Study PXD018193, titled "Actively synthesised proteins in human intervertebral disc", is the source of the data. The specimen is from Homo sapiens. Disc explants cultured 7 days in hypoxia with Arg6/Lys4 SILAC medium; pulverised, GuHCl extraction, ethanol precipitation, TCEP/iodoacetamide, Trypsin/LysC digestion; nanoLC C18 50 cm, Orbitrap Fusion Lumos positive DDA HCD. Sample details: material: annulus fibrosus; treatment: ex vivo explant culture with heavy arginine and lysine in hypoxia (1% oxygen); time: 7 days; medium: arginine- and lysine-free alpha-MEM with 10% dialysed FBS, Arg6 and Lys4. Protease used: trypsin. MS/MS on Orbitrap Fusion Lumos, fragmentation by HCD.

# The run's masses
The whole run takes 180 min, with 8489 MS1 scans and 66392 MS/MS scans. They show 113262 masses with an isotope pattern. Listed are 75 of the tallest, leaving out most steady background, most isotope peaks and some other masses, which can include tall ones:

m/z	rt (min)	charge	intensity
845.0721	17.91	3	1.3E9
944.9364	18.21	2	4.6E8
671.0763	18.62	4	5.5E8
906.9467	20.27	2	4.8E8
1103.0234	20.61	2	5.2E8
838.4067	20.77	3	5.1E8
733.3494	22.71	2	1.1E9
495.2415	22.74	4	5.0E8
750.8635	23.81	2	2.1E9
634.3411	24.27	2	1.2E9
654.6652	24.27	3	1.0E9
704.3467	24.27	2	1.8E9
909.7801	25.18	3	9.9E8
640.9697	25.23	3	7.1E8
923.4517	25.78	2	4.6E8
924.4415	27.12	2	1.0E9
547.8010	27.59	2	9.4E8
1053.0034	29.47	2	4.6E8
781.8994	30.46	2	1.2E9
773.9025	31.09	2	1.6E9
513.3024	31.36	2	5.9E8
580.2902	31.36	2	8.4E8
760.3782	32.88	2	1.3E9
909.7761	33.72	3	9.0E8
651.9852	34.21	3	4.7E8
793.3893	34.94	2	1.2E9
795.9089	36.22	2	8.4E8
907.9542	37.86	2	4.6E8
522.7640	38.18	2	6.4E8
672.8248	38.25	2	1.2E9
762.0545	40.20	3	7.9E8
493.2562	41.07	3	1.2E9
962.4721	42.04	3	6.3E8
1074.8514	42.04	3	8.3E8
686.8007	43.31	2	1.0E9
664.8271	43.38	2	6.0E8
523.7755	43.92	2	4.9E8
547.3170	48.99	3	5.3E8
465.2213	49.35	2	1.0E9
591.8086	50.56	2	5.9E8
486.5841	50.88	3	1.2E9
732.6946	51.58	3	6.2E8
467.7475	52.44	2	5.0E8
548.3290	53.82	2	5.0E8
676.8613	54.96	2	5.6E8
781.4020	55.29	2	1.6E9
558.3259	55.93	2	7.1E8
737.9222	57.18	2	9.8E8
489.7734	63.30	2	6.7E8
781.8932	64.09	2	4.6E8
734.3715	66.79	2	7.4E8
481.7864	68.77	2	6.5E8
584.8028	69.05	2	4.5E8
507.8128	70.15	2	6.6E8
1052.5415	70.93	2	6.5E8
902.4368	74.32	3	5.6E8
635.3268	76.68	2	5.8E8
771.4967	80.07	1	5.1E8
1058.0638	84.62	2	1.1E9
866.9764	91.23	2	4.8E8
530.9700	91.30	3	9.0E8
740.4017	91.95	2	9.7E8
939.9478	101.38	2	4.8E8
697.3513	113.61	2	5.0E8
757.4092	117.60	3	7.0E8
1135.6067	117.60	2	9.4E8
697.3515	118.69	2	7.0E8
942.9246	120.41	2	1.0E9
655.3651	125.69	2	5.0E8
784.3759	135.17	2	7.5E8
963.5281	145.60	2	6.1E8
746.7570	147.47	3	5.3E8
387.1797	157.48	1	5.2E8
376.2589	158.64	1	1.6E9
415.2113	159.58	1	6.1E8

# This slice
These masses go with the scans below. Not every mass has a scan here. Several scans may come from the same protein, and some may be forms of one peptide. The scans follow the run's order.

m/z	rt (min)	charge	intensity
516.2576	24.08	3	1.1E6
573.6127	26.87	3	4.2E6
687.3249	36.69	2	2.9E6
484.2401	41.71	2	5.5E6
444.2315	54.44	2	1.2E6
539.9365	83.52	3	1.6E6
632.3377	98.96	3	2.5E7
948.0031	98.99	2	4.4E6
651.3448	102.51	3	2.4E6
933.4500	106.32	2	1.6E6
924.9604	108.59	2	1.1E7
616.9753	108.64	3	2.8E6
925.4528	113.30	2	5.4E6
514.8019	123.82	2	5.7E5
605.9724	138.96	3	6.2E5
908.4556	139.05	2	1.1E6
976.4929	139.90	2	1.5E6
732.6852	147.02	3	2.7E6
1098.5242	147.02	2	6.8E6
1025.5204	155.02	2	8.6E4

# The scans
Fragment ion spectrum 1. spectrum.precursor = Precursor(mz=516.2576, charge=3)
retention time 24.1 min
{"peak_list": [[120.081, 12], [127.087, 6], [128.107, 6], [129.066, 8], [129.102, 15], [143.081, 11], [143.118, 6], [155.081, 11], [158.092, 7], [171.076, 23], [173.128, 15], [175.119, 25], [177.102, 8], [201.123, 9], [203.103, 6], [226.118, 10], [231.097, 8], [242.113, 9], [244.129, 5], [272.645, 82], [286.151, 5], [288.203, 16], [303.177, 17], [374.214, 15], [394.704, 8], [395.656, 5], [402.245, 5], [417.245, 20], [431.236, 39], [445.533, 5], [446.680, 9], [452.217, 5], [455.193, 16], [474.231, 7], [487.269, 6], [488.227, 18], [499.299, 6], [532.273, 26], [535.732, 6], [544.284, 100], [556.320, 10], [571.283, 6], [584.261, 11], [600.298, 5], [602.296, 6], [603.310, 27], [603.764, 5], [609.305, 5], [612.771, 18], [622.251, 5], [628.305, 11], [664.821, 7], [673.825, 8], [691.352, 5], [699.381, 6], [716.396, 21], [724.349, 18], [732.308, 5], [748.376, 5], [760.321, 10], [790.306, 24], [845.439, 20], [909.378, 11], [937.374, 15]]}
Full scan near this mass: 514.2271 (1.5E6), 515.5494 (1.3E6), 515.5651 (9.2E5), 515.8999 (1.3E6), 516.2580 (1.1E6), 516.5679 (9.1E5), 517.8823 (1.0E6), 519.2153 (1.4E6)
Ion assignments: y1-NH3 at 158.092; a2 at 173.128; y1 at 175.119; b2 at 201.123; y2 at 288.203; y3 at 417.245; y8++ at 487.269; y4 at 532.273; y10-H2O++ at 600.298; y5 at 603.310; y10++ at 609.305; y11-H2O++ at 664.821; y11++ at 673.825; y6 at 716.396; y12++ at 724.349; y7 at 845.439
Rank 1: VTEEN(+0.98)KELAN(+0.98)ELR (probable, 95%)

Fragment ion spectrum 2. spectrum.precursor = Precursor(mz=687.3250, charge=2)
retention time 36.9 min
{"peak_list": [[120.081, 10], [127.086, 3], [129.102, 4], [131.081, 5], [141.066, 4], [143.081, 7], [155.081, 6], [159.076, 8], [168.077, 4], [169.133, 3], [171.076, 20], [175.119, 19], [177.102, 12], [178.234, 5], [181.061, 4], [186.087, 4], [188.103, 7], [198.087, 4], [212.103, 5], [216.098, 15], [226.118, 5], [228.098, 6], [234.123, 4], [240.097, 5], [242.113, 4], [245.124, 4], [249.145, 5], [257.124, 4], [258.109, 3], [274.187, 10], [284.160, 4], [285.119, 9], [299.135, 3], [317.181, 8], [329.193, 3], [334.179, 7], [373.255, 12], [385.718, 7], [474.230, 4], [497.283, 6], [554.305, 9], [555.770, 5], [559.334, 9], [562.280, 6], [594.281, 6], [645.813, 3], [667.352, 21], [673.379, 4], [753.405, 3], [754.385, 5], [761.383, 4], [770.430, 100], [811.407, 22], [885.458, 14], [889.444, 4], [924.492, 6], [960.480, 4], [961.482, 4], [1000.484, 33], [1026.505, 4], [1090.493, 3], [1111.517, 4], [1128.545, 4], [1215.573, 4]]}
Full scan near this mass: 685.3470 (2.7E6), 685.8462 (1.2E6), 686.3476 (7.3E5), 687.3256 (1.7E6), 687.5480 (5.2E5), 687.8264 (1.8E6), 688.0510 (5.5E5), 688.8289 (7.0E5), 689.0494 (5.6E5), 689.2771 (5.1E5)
Ion assignments: a2 at 131.081; b2-H2O at 141.066; b2 at 159.076; y1 at 175.119; int SQ-CO at 188.103; int SQ-H2O at 198.087; int PN at 212.103; int SQ at 216.098; b3-H2O at 228.098; y2 at 274.187; y3 at 373.255; y6++ at 385.718; y9-H2O++ at 555.770; y4 at 559.334; y5 at 673.379; y6-NH3 at 753.405; y6 at 770.430; y7 at 885.458; y8 at 1000.484; y9-NH3 at 1111.517; y9 at 1128.545; y10 at 1215.573
Rank 1: GTSQN(+0.98)DPNWVVR (confident, 99%)

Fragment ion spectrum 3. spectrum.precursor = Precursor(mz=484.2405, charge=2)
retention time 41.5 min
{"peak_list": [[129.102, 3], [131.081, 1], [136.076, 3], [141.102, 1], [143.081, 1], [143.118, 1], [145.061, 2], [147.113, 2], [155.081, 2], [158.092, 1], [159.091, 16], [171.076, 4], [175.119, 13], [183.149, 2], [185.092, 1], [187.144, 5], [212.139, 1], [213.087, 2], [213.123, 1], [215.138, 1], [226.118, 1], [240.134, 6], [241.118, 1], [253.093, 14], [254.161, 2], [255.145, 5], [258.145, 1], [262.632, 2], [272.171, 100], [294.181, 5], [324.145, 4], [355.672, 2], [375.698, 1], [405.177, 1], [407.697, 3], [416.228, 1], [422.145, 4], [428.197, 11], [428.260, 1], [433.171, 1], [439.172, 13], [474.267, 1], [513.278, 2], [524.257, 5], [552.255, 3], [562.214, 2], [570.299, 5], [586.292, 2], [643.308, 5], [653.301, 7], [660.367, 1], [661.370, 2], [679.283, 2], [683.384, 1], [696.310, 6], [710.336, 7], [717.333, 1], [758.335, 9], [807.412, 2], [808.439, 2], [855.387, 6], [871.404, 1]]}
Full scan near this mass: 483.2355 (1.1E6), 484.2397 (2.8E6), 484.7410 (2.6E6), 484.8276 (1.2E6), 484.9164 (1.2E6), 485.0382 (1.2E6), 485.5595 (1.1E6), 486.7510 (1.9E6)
Ion assignments: b1 at 145.061; y1-NH3 at 158.092; immonium W at 159.091; y1 at 175.119; int DP-CO at 185.092; int DP at 213.087; b2-H2O at 240.134; int HD at 253.093; y2-H2O at 254.161; y2-NH3 at 255.145; b2 at 258.145; y4++ at 262.632; y2 at 272.171; int WH at 324.145; y5++ at 355.672; a3 at 416.228; int WHD at 439.172; y4 at 524.257; int LWHD at 552.255; b5 at 696.310; y5 at 710.336
Rank 1: (+43.01)-TLWHDPR (probable, 90%)

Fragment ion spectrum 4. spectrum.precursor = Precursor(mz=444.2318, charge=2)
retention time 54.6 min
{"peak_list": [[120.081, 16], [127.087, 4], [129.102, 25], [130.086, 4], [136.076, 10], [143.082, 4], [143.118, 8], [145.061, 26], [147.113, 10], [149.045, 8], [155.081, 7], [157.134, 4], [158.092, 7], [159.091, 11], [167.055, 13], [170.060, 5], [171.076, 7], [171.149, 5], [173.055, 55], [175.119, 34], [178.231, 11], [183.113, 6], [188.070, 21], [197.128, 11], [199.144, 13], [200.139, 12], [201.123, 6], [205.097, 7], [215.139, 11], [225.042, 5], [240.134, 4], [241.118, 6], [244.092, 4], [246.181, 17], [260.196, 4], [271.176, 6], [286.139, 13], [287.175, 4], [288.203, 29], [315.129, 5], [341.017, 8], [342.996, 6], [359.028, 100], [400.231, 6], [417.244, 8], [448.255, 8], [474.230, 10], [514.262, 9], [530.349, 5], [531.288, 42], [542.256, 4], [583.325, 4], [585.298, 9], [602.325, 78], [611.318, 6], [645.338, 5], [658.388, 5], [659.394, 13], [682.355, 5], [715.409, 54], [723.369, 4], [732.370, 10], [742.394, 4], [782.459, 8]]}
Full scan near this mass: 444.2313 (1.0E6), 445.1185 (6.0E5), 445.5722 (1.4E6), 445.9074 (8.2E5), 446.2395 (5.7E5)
Compared with scan 1, the neutral mass is about 659.30 Da lighter. The peaks in common include that scan's y1, y2 and y3.
Ion assignments: a1 at 145.061; y1-NH3 at 158.092; b1 at 173.055; y1 at 175.119; int NE at 244.092; y2-NH3 at 271.176; b2 at 286.139; y2 at 288.203; int ANE at 315.129; y3 at 417.244; y4-NH3 at 514.262; y4 at 531.288; y5-NH3 at 585.298; y5 at 602.325; y6 at 715.409
Rank 1: (+43.01)-ELANELR (probable, 90%)

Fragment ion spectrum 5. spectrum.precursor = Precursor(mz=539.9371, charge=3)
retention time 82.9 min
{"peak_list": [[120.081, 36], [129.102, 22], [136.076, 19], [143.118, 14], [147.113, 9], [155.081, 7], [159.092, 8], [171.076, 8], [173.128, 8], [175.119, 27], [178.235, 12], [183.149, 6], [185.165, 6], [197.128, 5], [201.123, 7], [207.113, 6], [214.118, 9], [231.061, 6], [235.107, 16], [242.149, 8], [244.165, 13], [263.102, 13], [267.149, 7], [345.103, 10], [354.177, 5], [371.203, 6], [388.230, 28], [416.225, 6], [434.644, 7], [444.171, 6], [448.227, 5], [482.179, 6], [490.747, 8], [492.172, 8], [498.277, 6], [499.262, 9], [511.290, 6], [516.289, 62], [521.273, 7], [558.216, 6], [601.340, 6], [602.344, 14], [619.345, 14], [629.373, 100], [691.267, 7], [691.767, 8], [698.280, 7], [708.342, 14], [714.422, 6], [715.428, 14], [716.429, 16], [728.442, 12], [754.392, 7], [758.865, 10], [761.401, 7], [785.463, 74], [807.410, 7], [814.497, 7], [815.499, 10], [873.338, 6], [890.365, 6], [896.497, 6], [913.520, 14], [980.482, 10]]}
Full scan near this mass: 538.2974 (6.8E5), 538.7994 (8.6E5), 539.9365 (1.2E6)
Ion assignments: immonium F at 120.081; y1 at 175.119; b3 at 214.118; int N(+0.98)D at 231.061; int LQ at 242.149; int N(+0.98)DN at 345.103; y3-NH3 at 371.203; y3 at 388.230; b5 at 444.171; int N(+0.98)DNF at 492.172; y4-H2O at 498.277; y4-NH3 at 499.262; y4 at 516.289; b6 at 558.216; y5 at 629.373; y6 at 728.442; y7 at 785.463; b9-NH3 at 873.338; b9 at 890.365; y8-NH3 at 896.497; y8 at 913.520
Rank 1: GGVN(+0.98)DNFQGVLQNVR (likely, 80%); alternatively GGVNDN(+0.98)FQGVLQNVR (unlikely, 15%)
Positional isomers that this scan does not fully resolve.

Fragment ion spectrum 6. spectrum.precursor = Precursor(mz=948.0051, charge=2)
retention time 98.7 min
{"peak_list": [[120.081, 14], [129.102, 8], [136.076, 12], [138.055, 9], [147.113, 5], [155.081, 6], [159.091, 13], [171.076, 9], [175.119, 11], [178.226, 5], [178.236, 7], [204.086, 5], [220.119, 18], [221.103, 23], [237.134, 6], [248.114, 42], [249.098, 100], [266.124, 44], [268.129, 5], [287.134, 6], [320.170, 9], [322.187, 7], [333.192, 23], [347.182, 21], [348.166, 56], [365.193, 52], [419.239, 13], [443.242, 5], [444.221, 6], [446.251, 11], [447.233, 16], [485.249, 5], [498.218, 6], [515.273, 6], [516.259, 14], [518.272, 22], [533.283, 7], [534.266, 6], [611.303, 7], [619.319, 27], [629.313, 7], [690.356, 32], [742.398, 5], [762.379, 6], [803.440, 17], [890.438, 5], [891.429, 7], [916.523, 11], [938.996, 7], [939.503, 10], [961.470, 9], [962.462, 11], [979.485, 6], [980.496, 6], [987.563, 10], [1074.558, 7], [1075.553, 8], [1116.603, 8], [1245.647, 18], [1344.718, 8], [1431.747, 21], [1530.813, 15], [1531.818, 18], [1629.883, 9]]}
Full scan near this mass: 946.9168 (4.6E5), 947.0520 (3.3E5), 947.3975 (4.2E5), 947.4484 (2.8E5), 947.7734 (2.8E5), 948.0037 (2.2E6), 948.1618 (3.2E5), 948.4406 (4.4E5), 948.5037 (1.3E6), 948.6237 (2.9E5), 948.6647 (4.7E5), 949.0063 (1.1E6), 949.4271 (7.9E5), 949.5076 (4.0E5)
Ion assignments: y1-H2O at 129.102; y1 at 147.113; immonium W at 159.091; int HV at 237.134; b2-H2O at 248.114; b2-NH3 at 249.098; b2 at 266.124; int TGQ at 287.134; y2 at 333.192; b3-H2O at 347.182; b3-NH3 at 348.166; b3 at 365.193; y3-H2O at 443.242; y3-NH3 at 444.221; b4-H2O at 446.251; b4-NH3 at 447.233; y4 at 518.272; b5-H2O at 533.283; b5-NH3 at 534.266; y5 at 619.319; y6 at 690.356; b7-NH3 at 762.379; y7 at 803.440; b8-H2O at 890.438; y8 at 916.523; parent-H2O++ at 938.996; parent-H2O++ isotope at 939.503; b9-H2O at 961.470; b9-NH3 at 962.462; b9 at 979.485; b9 isotope at 980.496; y9 at 987.563; b10-H2O at 1074.558; b10-H2O isotope at 1075.553; y10 at 1116.603; y11 at 1245.647; y12 at 1344.718; y13 at 1431.747; y14 at 1530.813; y14 isotope at 1531.818; y15 at 1629.883
Rank 1: QHVVSVEEALLATGQWK (confident, 99%)

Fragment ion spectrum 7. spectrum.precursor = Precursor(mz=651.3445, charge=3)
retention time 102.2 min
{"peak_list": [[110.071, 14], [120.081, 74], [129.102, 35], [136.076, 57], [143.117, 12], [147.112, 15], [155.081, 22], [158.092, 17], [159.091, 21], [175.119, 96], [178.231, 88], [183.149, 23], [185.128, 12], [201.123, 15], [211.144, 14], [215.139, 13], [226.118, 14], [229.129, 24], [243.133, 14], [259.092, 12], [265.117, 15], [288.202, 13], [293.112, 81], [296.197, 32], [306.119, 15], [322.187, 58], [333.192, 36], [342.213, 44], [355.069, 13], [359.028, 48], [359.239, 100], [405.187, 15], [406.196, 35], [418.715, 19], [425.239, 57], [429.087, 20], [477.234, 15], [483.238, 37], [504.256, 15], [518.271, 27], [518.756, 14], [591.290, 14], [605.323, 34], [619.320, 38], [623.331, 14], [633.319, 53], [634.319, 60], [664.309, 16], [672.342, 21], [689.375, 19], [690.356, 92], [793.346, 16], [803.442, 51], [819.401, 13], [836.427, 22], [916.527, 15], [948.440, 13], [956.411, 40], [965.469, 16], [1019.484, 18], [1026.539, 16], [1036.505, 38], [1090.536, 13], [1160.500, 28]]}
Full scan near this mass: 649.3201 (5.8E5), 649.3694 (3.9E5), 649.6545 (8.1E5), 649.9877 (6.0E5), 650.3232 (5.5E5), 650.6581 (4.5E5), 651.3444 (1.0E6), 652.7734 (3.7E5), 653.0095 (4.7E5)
Relative to scan 6, the neutral mass is about 57.02 Da heavier. The peaks in common include that scan's y1, y2, y4, y5, y6, y7 and y8. Moved by the same mass: that scan's b9 to 1036.505.
Ion assignments: immonium H at 110.071; y1-H2O at 129.102; y1 at 147.112; immonium W at 159.091; b2-NH3 at 306.119; y2 at 333.192; b3-NH3 at 405.187; b7++ at 418.715; b8++ at 483.238; b4-NH3 at 504.256; y4 at 518.271; b9++ at 518.756; b5-NH3 at 591.290; y5 at 619.320; y11++ at 623.331; y6-H2O at 672.342; b6-H2O at 689.375; y6 at 690.356; y7 at 803.442; b7-NH3 at 819.401; b7 at 836.427; y8 at 916.527; b8-NH3 at 948.440; b8 at 965.469; b9-NH3 at 1019.484; b9 at 1036.505
Rank 1: QH(+57.02)VVSVEEALLATGQWK (likely, 70%)

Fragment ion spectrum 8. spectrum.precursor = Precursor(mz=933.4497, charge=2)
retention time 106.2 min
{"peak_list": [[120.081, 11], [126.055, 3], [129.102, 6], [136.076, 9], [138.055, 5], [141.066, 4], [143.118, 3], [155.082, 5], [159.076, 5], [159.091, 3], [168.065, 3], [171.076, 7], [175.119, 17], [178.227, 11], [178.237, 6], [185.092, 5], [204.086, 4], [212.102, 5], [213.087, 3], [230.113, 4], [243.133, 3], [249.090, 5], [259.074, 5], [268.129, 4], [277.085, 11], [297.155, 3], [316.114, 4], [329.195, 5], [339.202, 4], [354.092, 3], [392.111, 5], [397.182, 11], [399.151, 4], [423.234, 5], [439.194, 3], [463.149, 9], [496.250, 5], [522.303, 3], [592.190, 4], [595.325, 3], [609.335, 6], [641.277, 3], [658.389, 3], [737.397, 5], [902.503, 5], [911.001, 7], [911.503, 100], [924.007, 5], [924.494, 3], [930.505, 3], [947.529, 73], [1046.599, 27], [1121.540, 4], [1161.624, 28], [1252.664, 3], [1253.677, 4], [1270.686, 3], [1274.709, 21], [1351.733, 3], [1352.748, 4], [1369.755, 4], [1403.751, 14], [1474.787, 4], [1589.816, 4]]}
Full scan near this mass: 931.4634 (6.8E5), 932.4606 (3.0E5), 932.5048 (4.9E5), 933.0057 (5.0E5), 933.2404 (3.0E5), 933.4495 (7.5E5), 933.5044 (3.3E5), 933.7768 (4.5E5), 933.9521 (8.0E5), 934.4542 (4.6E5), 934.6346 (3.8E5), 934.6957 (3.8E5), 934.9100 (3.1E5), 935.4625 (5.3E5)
Ion assignments: immonium F at 120.081; y1 at 175.119; b2-CH4SO at 213.087; int EL at 243.133; a2 at 249.090; b2-H2O at 259.074; b2 at 277.085; int EN(+0.98)A at 316.114; int PIQ at 339.202; b3 at 392.111; b4-CH4SO at 399.151; y3 at 423.234; b4 at 463.149; y4 at 522.303; b5 at 592.190; y5 at 609.335; b6-CH4SO at 641.277; y6 at 737.397; y8-NH3 at 930.505; y8 at 947.529; y9 at 1046.599; y10 at 1161.624; y11 at 1274.709; y12 at 1403.751; y13 at 1474.787; y14 at 1589.816
Rank 1: M(+15.99)EN(+0.98)AELDVPIQSVFTR (confident, 99%)

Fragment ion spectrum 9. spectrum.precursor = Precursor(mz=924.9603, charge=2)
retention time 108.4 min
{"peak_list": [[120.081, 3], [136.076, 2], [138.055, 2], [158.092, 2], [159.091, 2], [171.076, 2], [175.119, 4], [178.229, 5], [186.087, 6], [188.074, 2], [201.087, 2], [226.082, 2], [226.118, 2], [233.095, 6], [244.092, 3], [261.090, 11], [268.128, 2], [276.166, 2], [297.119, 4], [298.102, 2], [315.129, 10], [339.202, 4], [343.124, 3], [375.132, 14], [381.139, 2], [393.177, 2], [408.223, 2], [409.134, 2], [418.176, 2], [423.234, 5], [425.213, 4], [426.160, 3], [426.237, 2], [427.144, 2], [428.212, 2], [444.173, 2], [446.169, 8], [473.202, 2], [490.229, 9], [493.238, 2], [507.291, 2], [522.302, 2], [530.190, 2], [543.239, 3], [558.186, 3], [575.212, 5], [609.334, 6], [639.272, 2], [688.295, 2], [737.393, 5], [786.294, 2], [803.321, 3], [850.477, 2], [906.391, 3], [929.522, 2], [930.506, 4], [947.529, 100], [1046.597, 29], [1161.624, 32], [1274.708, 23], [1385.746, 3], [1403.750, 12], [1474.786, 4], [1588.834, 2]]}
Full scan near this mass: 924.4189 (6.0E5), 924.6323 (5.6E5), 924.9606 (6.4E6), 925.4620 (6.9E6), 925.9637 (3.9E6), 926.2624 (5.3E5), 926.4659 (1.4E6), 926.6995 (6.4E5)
Compared with scan 8, the neutral mass is about 16.98 Da lighter. Shared peaks include scan 8's y5, y6, y8, y9, y10, y11, y12 and y13. Moved by the same mass: scan 8's b3 to 375.132, b4 to 446.169, b5 to 575.212.
Ion assignments: immonium F at 120.081; y1-NH3 at 158.092; y1 at 175.119; int NA at 186.087; int AE at 201.087; int EN-H2O at 226.082; a2 at 233.095; int EN at 244.092; b2 at 261.090; y2 at 276.166; int ENA-H2O at 297.119; int ENA at 315.129; int PIQ at 339.202; b3 at 375.132; a4 at 418.176; y3 at 423.234; int PIQS at 426.237; int NAEL at 428.212; int ENAE at 444.173; b4 at 446.169; y4 at 522.302; b5-NH3 at 558.186; b5 at 575.212; y5 at 609.334; b6 at 688.295; y6 at 737.393; b7-NH3 at 786.294; b7 at 803.321; y7 at 850.477; y8-H2O at 929.522; y8-NH3 at 930.506; y8 at 947.529; y9 at 1046.597; y10 at 1161.624; y11 at 1274.708; y12-H2O at 1385.746; y12 at 1403.750; y13 at 1474.786; y14 at 1588.834
Rank 1: MENAELDVPIQSVFTR (confident, 99%)

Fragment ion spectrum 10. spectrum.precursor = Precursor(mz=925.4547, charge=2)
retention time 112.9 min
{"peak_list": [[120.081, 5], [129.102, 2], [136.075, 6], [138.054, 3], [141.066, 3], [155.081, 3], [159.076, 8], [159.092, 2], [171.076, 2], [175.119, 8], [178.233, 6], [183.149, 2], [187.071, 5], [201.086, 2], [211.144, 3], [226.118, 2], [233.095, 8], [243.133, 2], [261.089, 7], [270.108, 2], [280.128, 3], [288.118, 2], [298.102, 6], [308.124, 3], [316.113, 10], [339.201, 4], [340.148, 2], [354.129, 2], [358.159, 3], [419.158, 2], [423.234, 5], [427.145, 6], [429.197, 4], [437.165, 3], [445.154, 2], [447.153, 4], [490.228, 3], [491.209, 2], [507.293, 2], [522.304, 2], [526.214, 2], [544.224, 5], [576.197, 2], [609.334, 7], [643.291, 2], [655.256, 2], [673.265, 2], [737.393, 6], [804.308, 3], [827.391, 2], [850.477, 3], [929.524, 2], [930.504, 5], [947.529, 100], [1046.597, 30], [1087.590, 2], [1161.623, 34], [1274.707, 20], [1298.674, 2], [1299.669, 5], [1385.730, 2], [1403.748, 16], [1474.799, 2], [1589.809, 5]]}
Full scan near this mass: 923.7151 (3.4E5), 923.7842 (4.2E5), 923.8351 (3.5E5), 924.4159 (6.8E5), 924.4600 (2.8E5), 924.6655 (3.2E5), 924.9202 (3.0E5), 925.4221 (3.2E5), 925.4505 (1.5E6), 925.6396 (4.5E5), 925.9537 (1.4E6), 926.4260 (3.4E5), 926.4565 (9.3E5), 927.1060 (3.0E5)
Relative to scan 9, the neutral mass is about 0.99 Da heavier. Shared peaks include scan 9's y6, y7, y8, y9, y10, y11, y12 and y13. Moved by the same mass: scan 9's b4 to 447.153, b5 to 576.197, b7 to 804.308, y14 to 1589.809.
Ion assignments: immonium F at 120.081; int N(+0.98)A-CO at 159.076; y1 at 175.119; int PI-CO at 183.149; int N(+0.98)A at 187.071; int AE at 201.086; int PI at 211.144; a2 at 233.095; int EL at 243.133; b2 at 261.089; int EN(+0.98)A-H2O at 298.102; int EN(+0.98)A at 316.113; int PIQ at 339.201; int ELD-H2O at 340.148; int ELD at 358.159; a4 at 419.158; y3 at 423.234; int N(+0.98)AEL at 429.197; int EN(+0.98)AE at 445.154; b4 at 447.153; y4 at 522.304; b5 at 576.197; y5 at 609.334; y6 at 737.393; b7 at 804.308; y7 at 850.477; y8-H2O at 929.524; y8-NH3 at 930.504; y8 at 947.529; y9 at 1046.597; y10 at 1161.623; y11 at 1274.707; y12-H2O at 1385.730; y12 at 1403.748; y13 at 1474.799; y14 at 1589.809
Rank 1: MEN(+0.98)AELDVPIQSVFTR (confident, 98%)

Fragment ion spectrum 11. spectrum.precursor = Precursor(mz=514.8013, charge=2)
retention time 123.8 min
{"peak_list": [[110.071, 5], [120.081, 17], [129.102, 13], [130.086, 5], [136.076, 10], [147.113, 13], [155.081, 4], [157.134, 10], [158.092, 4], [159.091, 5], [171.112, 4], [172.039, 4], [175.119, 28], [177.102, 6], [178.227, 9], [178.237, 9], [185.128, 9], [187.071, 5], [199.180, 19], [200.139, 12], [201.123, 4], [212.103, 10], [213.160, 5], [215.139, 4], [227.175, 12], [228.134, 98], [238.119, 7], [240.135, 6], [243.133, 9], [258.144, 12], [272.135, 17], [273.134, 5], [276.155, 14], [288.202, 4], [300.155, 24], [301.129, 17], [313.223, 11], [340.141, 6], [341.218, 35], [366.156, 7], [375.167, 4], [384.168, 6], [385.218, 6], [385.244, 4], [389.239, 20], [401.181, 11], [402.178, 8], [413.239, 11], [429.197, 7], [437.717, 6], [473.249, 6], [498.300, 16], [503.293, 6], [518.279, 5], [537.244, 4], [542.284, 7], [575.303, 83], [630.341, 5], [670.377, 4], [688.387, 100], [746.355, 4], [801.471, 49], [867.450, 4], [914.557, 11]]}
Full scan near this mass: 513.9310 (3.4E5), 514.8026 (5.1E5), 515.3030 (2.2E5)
Ion assignments: y1-H2O at 129.102; y1-NH3 at 130.086; y1 at 147.113; int LG at 171.112; int GE at 187.071; int LI-CO at 199.180; a2 at 200.139; int EL-CO at 215.139; int LI at 227.175; b2 at 228.134; int EL at 243.133; y2-H2O at 258.144; y2 at 276.155; int LGE at 300.155; a3 at 313.223; b3 at 341.218; y3 at 389.239; int ILGE at 413.239; int GELE at 429.197; y4 at 518.279; y5 at 575.303; y6-H2O at 670.377; y6 at 688.387; y7 at 801.471; y8 at 914.557
Rank 1: (+43.01)-ALILGELEK (probable, 85%)

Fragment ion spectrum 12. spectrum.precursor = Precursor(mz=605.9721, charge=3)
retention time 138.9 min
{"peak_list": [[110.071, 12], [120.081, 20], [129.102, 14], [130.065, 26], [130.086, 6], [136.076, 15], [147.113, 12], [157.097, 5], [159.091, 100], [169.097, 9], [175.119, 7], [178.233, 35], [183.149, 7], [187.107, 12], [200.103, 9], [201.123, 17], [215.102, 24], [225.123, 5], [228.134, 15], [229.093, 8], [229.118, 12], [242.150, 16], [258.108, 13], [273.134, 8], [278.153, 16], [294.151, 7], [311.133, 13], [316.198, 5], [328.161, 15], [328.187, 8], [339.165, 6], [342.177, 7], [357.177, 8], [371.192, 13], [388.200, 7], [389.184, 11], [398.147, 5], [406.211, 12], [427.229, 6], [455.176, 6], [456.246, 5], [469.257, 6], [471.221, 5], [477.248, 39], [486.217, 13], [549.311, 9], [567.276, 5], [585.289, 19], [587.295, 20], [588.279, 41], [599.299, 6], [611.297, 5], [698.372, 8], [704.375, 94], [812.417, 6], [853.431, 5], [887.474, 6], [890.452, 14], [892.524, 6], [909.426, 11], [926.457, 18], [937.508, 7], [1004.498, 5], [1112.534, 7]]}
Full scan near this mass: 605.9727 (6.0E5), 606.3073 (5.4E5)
Ion assignments: y1-H2O at 129.102; y1-NH3 at 130.086; y1 at 147.113; immonium W at 159.091; a2 at 187.107; int QA at 200.103; int DL-CO at 201.123; b2 at 215.102; int IN at 228.134; int NN at 229.093; int DL at 229.118; int LQ at 242.150; int QE at 258.108; y2 at 278.153; int QAQ at 328.161; b3 at 328.187; int INN at 342.177; int DLQ at 357.177; int LQE at 371.192; y3-H2O at 388.200; y3-NH3 at 389.184; y3 at 406.211; int VQAQ at 427.229; b4 at 456.246; int EINN at 471.221; y4 at 477.248; int DLQE at 486.217; b5-H2O at 567.276; b5 at 585.289; y5-NH3 at 588.279; b6 at 698.372; y6 at 704.375; b7 at 812.417; y7 at 890.452; b8-NH3 at 909.426; b8 at 926.457; y8 at 1004.498; b9 at 1112.534
Rank 1: VDLQEINNWVQAQMK (confident, 99%)

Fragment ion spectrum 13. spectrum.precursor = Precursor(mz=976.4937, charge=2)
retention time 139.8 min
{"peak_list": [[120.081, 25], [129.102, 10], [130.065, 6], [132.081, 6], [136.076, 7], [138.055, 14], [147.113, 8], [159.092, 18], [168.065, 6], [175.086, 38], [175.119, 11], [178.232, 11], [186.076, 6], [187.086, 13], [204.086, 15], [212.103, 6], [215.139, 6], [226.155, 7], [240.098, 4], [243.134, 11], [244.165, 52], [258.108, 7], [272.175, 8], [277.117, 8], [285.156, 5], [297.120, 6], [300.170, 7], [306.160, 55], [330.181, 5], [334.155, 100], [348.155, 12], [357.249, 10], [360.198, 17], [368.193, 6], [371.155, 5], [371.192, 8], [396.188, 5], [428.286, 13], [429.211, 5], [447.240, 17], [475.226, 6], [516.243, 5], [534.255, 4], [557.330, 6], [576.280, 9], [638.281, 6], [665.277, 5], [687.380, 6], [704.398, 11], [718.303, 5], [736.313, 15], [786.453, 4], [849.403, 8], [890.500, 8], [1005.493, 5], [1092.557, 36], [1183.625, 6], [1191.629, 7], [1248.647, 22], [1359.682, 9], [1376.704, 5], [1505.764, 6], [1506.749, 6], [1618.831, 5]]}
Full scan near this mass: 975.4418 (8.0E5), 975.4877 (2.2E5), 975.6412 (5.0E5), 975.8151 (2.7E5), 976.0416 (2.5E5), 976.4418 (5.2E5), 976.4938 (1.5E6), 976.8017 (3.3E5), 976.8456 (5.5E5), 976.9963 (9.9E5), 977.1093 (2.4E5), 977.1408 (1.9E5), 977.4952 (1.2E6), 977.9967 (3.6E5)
Ion assignments: immonium F at 120.081; y1-H2O at 129.102; y1 at 147.113; immonium W at 159.092; int LE-CO at 215.139; y2-H2O at 226.155; int EQ-H2O at 240.098; int LE at 243.134; y2 at 244.165; int EQ at 258.108; int WL-CO at 272.175; int FE at 277.117; int QGV at 285.156; int WL at 300.170; a2 at 306.160; b2 at 334.155; int FEA at 348.155; y3 at 357.249; int LEQ at 371.192; y4 at 428.286; int WLE at 429.211; b3 at 447.240; y5 at 557.330; b4 at 576.280; y6 at 704.398; y8 at 890.500; y10 at 1092.557; y11 at 1191.629; y12 at 1248.647; y13-NH3 at 1359.682; y13 at 1376.704; y15 at 1618.831
Rank 1: FWLEQGVDSSVFEALPK (confident, 99%)

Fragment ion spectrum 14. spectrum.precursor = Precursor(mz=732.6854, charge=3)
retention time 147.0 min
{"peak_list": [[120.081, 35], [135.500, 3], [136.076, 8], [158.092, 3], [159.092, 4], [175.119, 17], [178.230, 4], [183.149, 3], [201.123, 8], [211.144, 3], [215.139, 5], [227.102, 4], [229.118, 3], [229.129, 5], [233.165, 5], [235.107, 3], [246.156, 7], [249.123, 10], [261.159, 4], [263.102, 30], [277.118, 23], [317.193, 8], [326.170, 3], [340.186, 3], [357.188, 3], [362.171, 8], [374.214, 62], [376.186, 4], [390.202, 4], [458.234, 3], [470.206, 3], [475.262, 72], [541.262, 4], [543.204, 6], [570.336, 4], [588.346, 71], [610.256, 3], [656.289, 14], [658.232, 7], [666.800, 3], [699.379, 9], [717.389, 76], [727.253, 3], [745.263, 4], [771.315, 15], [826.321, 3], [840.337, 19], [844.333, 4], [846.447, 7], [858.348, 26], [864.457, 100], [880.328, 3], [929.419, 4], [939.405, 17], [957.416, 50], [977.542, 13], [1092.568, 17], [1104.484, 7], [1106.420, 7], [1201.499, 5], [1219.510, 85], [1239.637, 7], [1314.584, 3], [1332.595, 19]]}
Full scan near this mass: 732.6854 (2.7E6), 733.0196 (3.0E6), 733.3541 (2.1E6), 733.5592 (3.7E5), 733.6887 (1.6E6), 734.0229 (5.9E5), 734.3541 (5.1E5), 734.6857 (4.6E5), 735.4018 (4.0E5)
Ion assignments: immonium F at 120.081; y1-NH3 at 158.092; y1 at 175.119; a2 at 183.149; int DI-CO at 201.123; b2 at 211.144; int LT at 215.139; int PE at 227.102; int DI at 229.118; y2-NH3 at 229.129; int IF-CO at 233.165; int FD-CO at 235.107; y2 at 246.156; int FE-CO at 249.123; int IF at 261.159; int FD at 263.102; int FE at 277.118; y3 at 317.193; b3 at 340.186; y4-NH3 at 357.188; int VFD at 362.171; y4 at 374.214; int FDI at 376.186; int IFE at 390.202; y5-NH3 at 458.234; y5 at 475.262; b6 at 541.262; int PESGGD at 543.204; y6-H2O at 570.336; y6 at 588.346; b7 at 656.289; y7-H2O at 699.379; y7 at 717.389; b8 at 771.315; b9-H2O at 840.337; y8-H2O at 846.447; b9 at 858.348; y8 at 864.457; a10 at 929.419; b10-H2O at 939.405; b10 at 957.416; y9 at 977.542; y10 at 1092.568; b11 at 1104.484; b12-H2O at 1201.499; b12 at 1219.510; y11 at 1239.637; b13-H2O at 1314.584; b13 at 1332.595
Rank 1: IPESGGDN(+0.98)SVFDIFELTGAAR (confident, 98%)

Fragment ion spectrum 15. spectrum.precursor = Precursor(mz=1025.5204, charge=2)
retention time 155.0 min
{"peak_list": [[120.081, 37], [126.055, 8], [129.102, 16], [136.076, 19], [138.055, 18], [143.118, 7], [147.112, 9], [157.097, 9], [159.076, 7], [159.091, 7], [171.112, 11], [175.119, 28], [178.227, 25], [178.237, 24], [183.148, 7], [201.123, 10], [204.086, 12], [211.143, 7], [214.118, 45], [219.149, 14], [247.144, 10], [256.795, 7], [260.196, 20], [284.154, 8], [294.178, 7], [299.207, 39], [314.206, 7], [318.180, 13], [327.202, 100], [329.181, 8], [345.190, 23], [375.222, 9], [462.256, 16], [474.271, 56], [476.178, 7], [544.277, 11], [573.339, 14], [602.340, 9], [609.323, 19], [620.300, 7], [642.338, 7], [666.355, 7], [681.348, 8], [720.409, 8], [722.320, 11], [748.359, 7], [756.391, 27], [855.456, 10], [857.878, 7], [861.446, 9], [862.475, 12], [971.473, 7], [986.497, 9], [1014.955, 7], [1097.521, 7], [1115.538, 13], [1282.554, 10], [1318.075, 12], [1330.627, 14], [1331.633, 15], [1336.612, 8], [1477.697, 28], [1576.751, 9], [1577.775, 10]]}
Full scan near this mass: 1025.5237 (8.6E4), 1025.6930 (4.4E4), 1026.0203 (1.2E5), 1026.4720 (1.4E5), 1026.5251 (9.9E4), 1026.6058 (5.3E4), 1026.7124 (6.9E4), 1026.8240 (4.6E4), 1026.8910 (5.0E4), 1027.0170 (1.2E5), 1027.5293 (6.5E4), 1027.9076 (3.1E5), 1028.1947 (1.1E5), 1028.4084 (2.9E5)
Ion assignments: immonium F at 120.081; a1 at 129.102; int GL-CO at 143.118; y1 at 147.112; b1 at 157.097; int GL at 171.112; b2 at 214.118; int FV-CO at 219.149; int FV at 247.144; y2 at 260.196; a3 at 299.207; int GLF at 318.180; b3 at 327.202; y3 at 375.222; y4 at 462.256; b4 at 474.271; int SQEM at 476.178; b5 at 573.339; y5 at 609.323; b6 at 720.409; y6 at 756.391; y7 at 855.456; y8 at 986.497; y9-H2O at 1097.521; y9 at 1115.538; y11 at 1330.627; y11 isotope at 1331.633; y12 at 1477.697
Rank 1: (+43.01)-LGLFVFSQEMVFFSDLK (probable, 90%)

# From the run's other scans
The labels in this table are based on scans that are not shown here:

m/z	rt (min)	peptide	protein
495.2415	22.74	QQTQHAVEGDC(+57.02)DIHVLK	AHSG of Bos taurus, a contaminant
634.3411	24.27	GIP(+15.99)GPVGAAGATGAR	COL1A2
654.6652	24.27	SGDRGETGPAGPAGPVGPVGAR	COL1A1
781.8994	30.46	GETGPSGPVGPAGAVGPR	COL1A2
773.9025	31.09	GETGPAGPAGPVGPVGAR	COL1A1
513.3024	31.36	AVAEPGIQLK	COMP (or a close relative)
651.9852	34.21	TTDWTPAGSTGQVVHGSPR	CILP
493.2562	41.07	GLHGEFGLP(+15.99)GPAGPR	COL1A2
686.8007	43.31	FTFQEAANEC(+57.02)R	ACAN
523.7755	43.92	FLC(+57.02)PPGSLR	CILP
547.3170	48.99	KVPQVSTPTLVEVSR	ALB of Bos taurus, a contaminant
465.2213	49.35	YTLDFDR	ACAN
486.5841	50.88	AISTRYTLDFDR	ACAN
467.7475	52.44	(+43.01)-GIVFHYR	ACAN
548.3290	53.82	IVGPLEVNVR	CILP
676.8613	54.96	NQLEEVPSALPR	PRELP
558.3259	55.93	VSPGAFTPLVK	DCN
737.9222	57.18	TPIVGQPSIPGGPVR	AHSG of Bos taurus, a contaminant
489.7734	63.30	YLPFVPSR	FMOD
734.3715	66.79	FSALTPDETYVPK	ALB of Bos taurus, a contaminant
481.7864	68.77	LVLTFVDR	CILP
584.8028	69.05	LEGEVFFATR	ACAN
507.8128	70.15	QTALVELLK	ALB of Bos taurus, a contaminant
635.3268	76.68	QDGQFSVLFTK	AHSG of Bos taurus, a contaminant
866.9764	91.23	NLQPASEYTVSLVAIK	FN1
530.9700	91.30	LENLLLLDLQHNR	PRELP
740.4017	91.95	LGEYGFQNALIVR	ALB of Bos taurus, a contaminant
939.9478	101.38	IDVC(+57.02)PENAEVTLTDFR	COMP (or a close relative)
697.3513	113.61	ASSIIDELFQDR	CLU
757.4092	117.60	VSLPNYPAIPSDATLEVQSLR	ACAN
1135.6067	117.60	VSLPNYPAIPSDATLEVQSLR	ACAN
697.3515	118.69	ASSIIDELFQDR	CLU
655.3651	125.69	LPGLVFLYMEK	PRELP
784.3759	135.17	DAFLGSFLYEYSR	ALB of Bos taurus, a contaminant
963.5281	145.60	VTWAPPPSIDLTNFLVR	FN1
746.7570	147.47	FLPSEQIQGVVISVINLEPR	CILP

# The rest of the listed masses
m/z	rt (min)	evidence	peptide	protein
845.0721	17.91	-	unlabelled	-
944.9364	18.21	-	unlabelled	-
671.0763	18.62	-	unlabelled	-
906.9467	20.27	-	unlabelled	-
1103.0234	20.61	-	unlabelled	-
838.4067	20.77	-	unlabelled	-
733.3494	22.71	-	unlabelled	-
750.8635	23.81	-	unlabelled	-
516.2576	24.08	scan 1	VTEEN(+0.98)KELAN(+0.98)ELR	THBS1
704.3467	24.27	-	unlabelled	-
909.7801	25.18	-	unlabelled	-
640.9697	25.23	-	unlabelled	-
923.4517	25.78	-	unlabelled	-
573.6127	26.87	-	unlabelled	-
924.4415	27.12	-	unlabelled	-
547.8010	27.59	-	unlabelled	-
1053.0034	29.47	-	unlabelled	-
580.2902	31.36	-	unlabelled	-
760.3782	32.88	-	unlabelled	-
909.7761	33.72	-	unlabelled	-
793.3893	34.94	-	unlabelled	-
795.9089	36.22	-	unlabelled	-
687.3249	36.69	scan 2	GTSQN(+0.98)DPNWVVR	THBS1
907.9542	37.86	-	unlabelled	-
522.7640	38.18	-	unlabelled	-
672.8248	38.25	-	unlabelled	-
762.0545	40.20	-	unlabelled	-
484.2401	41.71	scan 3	(+43.01)-TLWHDPR	THBS1 (or a close relative)
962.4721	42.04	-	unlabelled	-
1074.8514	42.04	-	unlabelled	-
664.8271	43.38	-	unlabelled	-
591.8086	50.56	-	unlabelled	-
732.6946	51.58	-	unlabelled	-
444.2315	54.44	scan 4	(+43.01)-ELANELR	THBS1 (or a close relative)
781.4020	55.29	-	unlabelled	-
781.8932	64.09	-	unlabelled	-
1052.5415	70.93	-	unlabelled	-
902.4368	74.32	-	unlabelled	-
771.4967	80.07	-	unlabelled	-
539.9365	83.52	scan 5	GGVN(+0.98)DNFQGVLQNVR (site uncertain)	THBS1
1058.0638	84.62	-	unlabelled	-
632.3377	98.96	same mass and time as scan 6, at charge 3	QHVVSVEEALLATGQWK	THBS1
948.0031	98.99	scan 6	QHVVSVEEALLATGQWK	THBS1
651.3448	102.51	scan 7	QH(+57.02)VVSVEEALLATGQWK (uncertain)	THBS1, if the peptide is right
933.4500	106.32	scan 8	M(+15.99)EN(+0.98)AELDVPIQSVFTR	THBS1
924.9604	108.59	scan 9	MENAELDVPIQSVFTR	THBS1
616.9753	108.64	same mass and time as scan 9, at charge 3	MENAELDVPIQSVFTR	THBS1
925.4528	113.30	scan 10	MEN(+0.98)AELDVPIQSVFTR	THBS1
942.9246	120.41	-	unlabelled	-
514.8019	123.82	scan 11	(+43.01)-ALILGELEK	OAF
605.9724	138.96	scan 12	VDLQEINNWVQAQMK	SERPINF1 of Bos taurus, a contaminant
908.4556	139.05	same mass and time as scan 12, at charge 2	VDLQEINNWVQAQMK	SERPINF1 of Bos taurus, a contaminant
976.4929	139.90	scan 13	FWLEQGVDSSVFEALPK	OAF
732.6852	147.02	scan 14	IPESGGDN(+0.98)SVFDIFELTGAAR	THBS1
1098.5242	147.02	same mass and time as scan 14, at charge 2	IPESGGDN(+0.98)SVFDIFELTGAAR	THBS1
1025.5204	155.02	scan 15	(+43.01)-LGLFVFSQEMVFFSDLK	THBS1
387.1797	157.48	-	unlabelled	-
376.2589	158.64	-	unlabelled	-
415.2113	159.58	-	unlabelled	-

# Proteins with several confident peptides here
- Scans 1, 2, 3, 4, 5, 6, 8, 9, 10, 14 and 15: 9 peptides of Thrombospondin-1 (THBS1, P07996). These scans cover residues 21-41, 138-154, 174-189, 202-216, 301-313, 969-980, 1092-1098 and 1148-1164 of its 1170 residues. 2 of the peptides could also come from a close relative. Scan 7 may belong here too.
- Scans 11 and 13: 2 peptides of Out at first protein homolog (OAF, Q86UD1). These scans cover residues 84-92 and 178-194 of its 273 residues.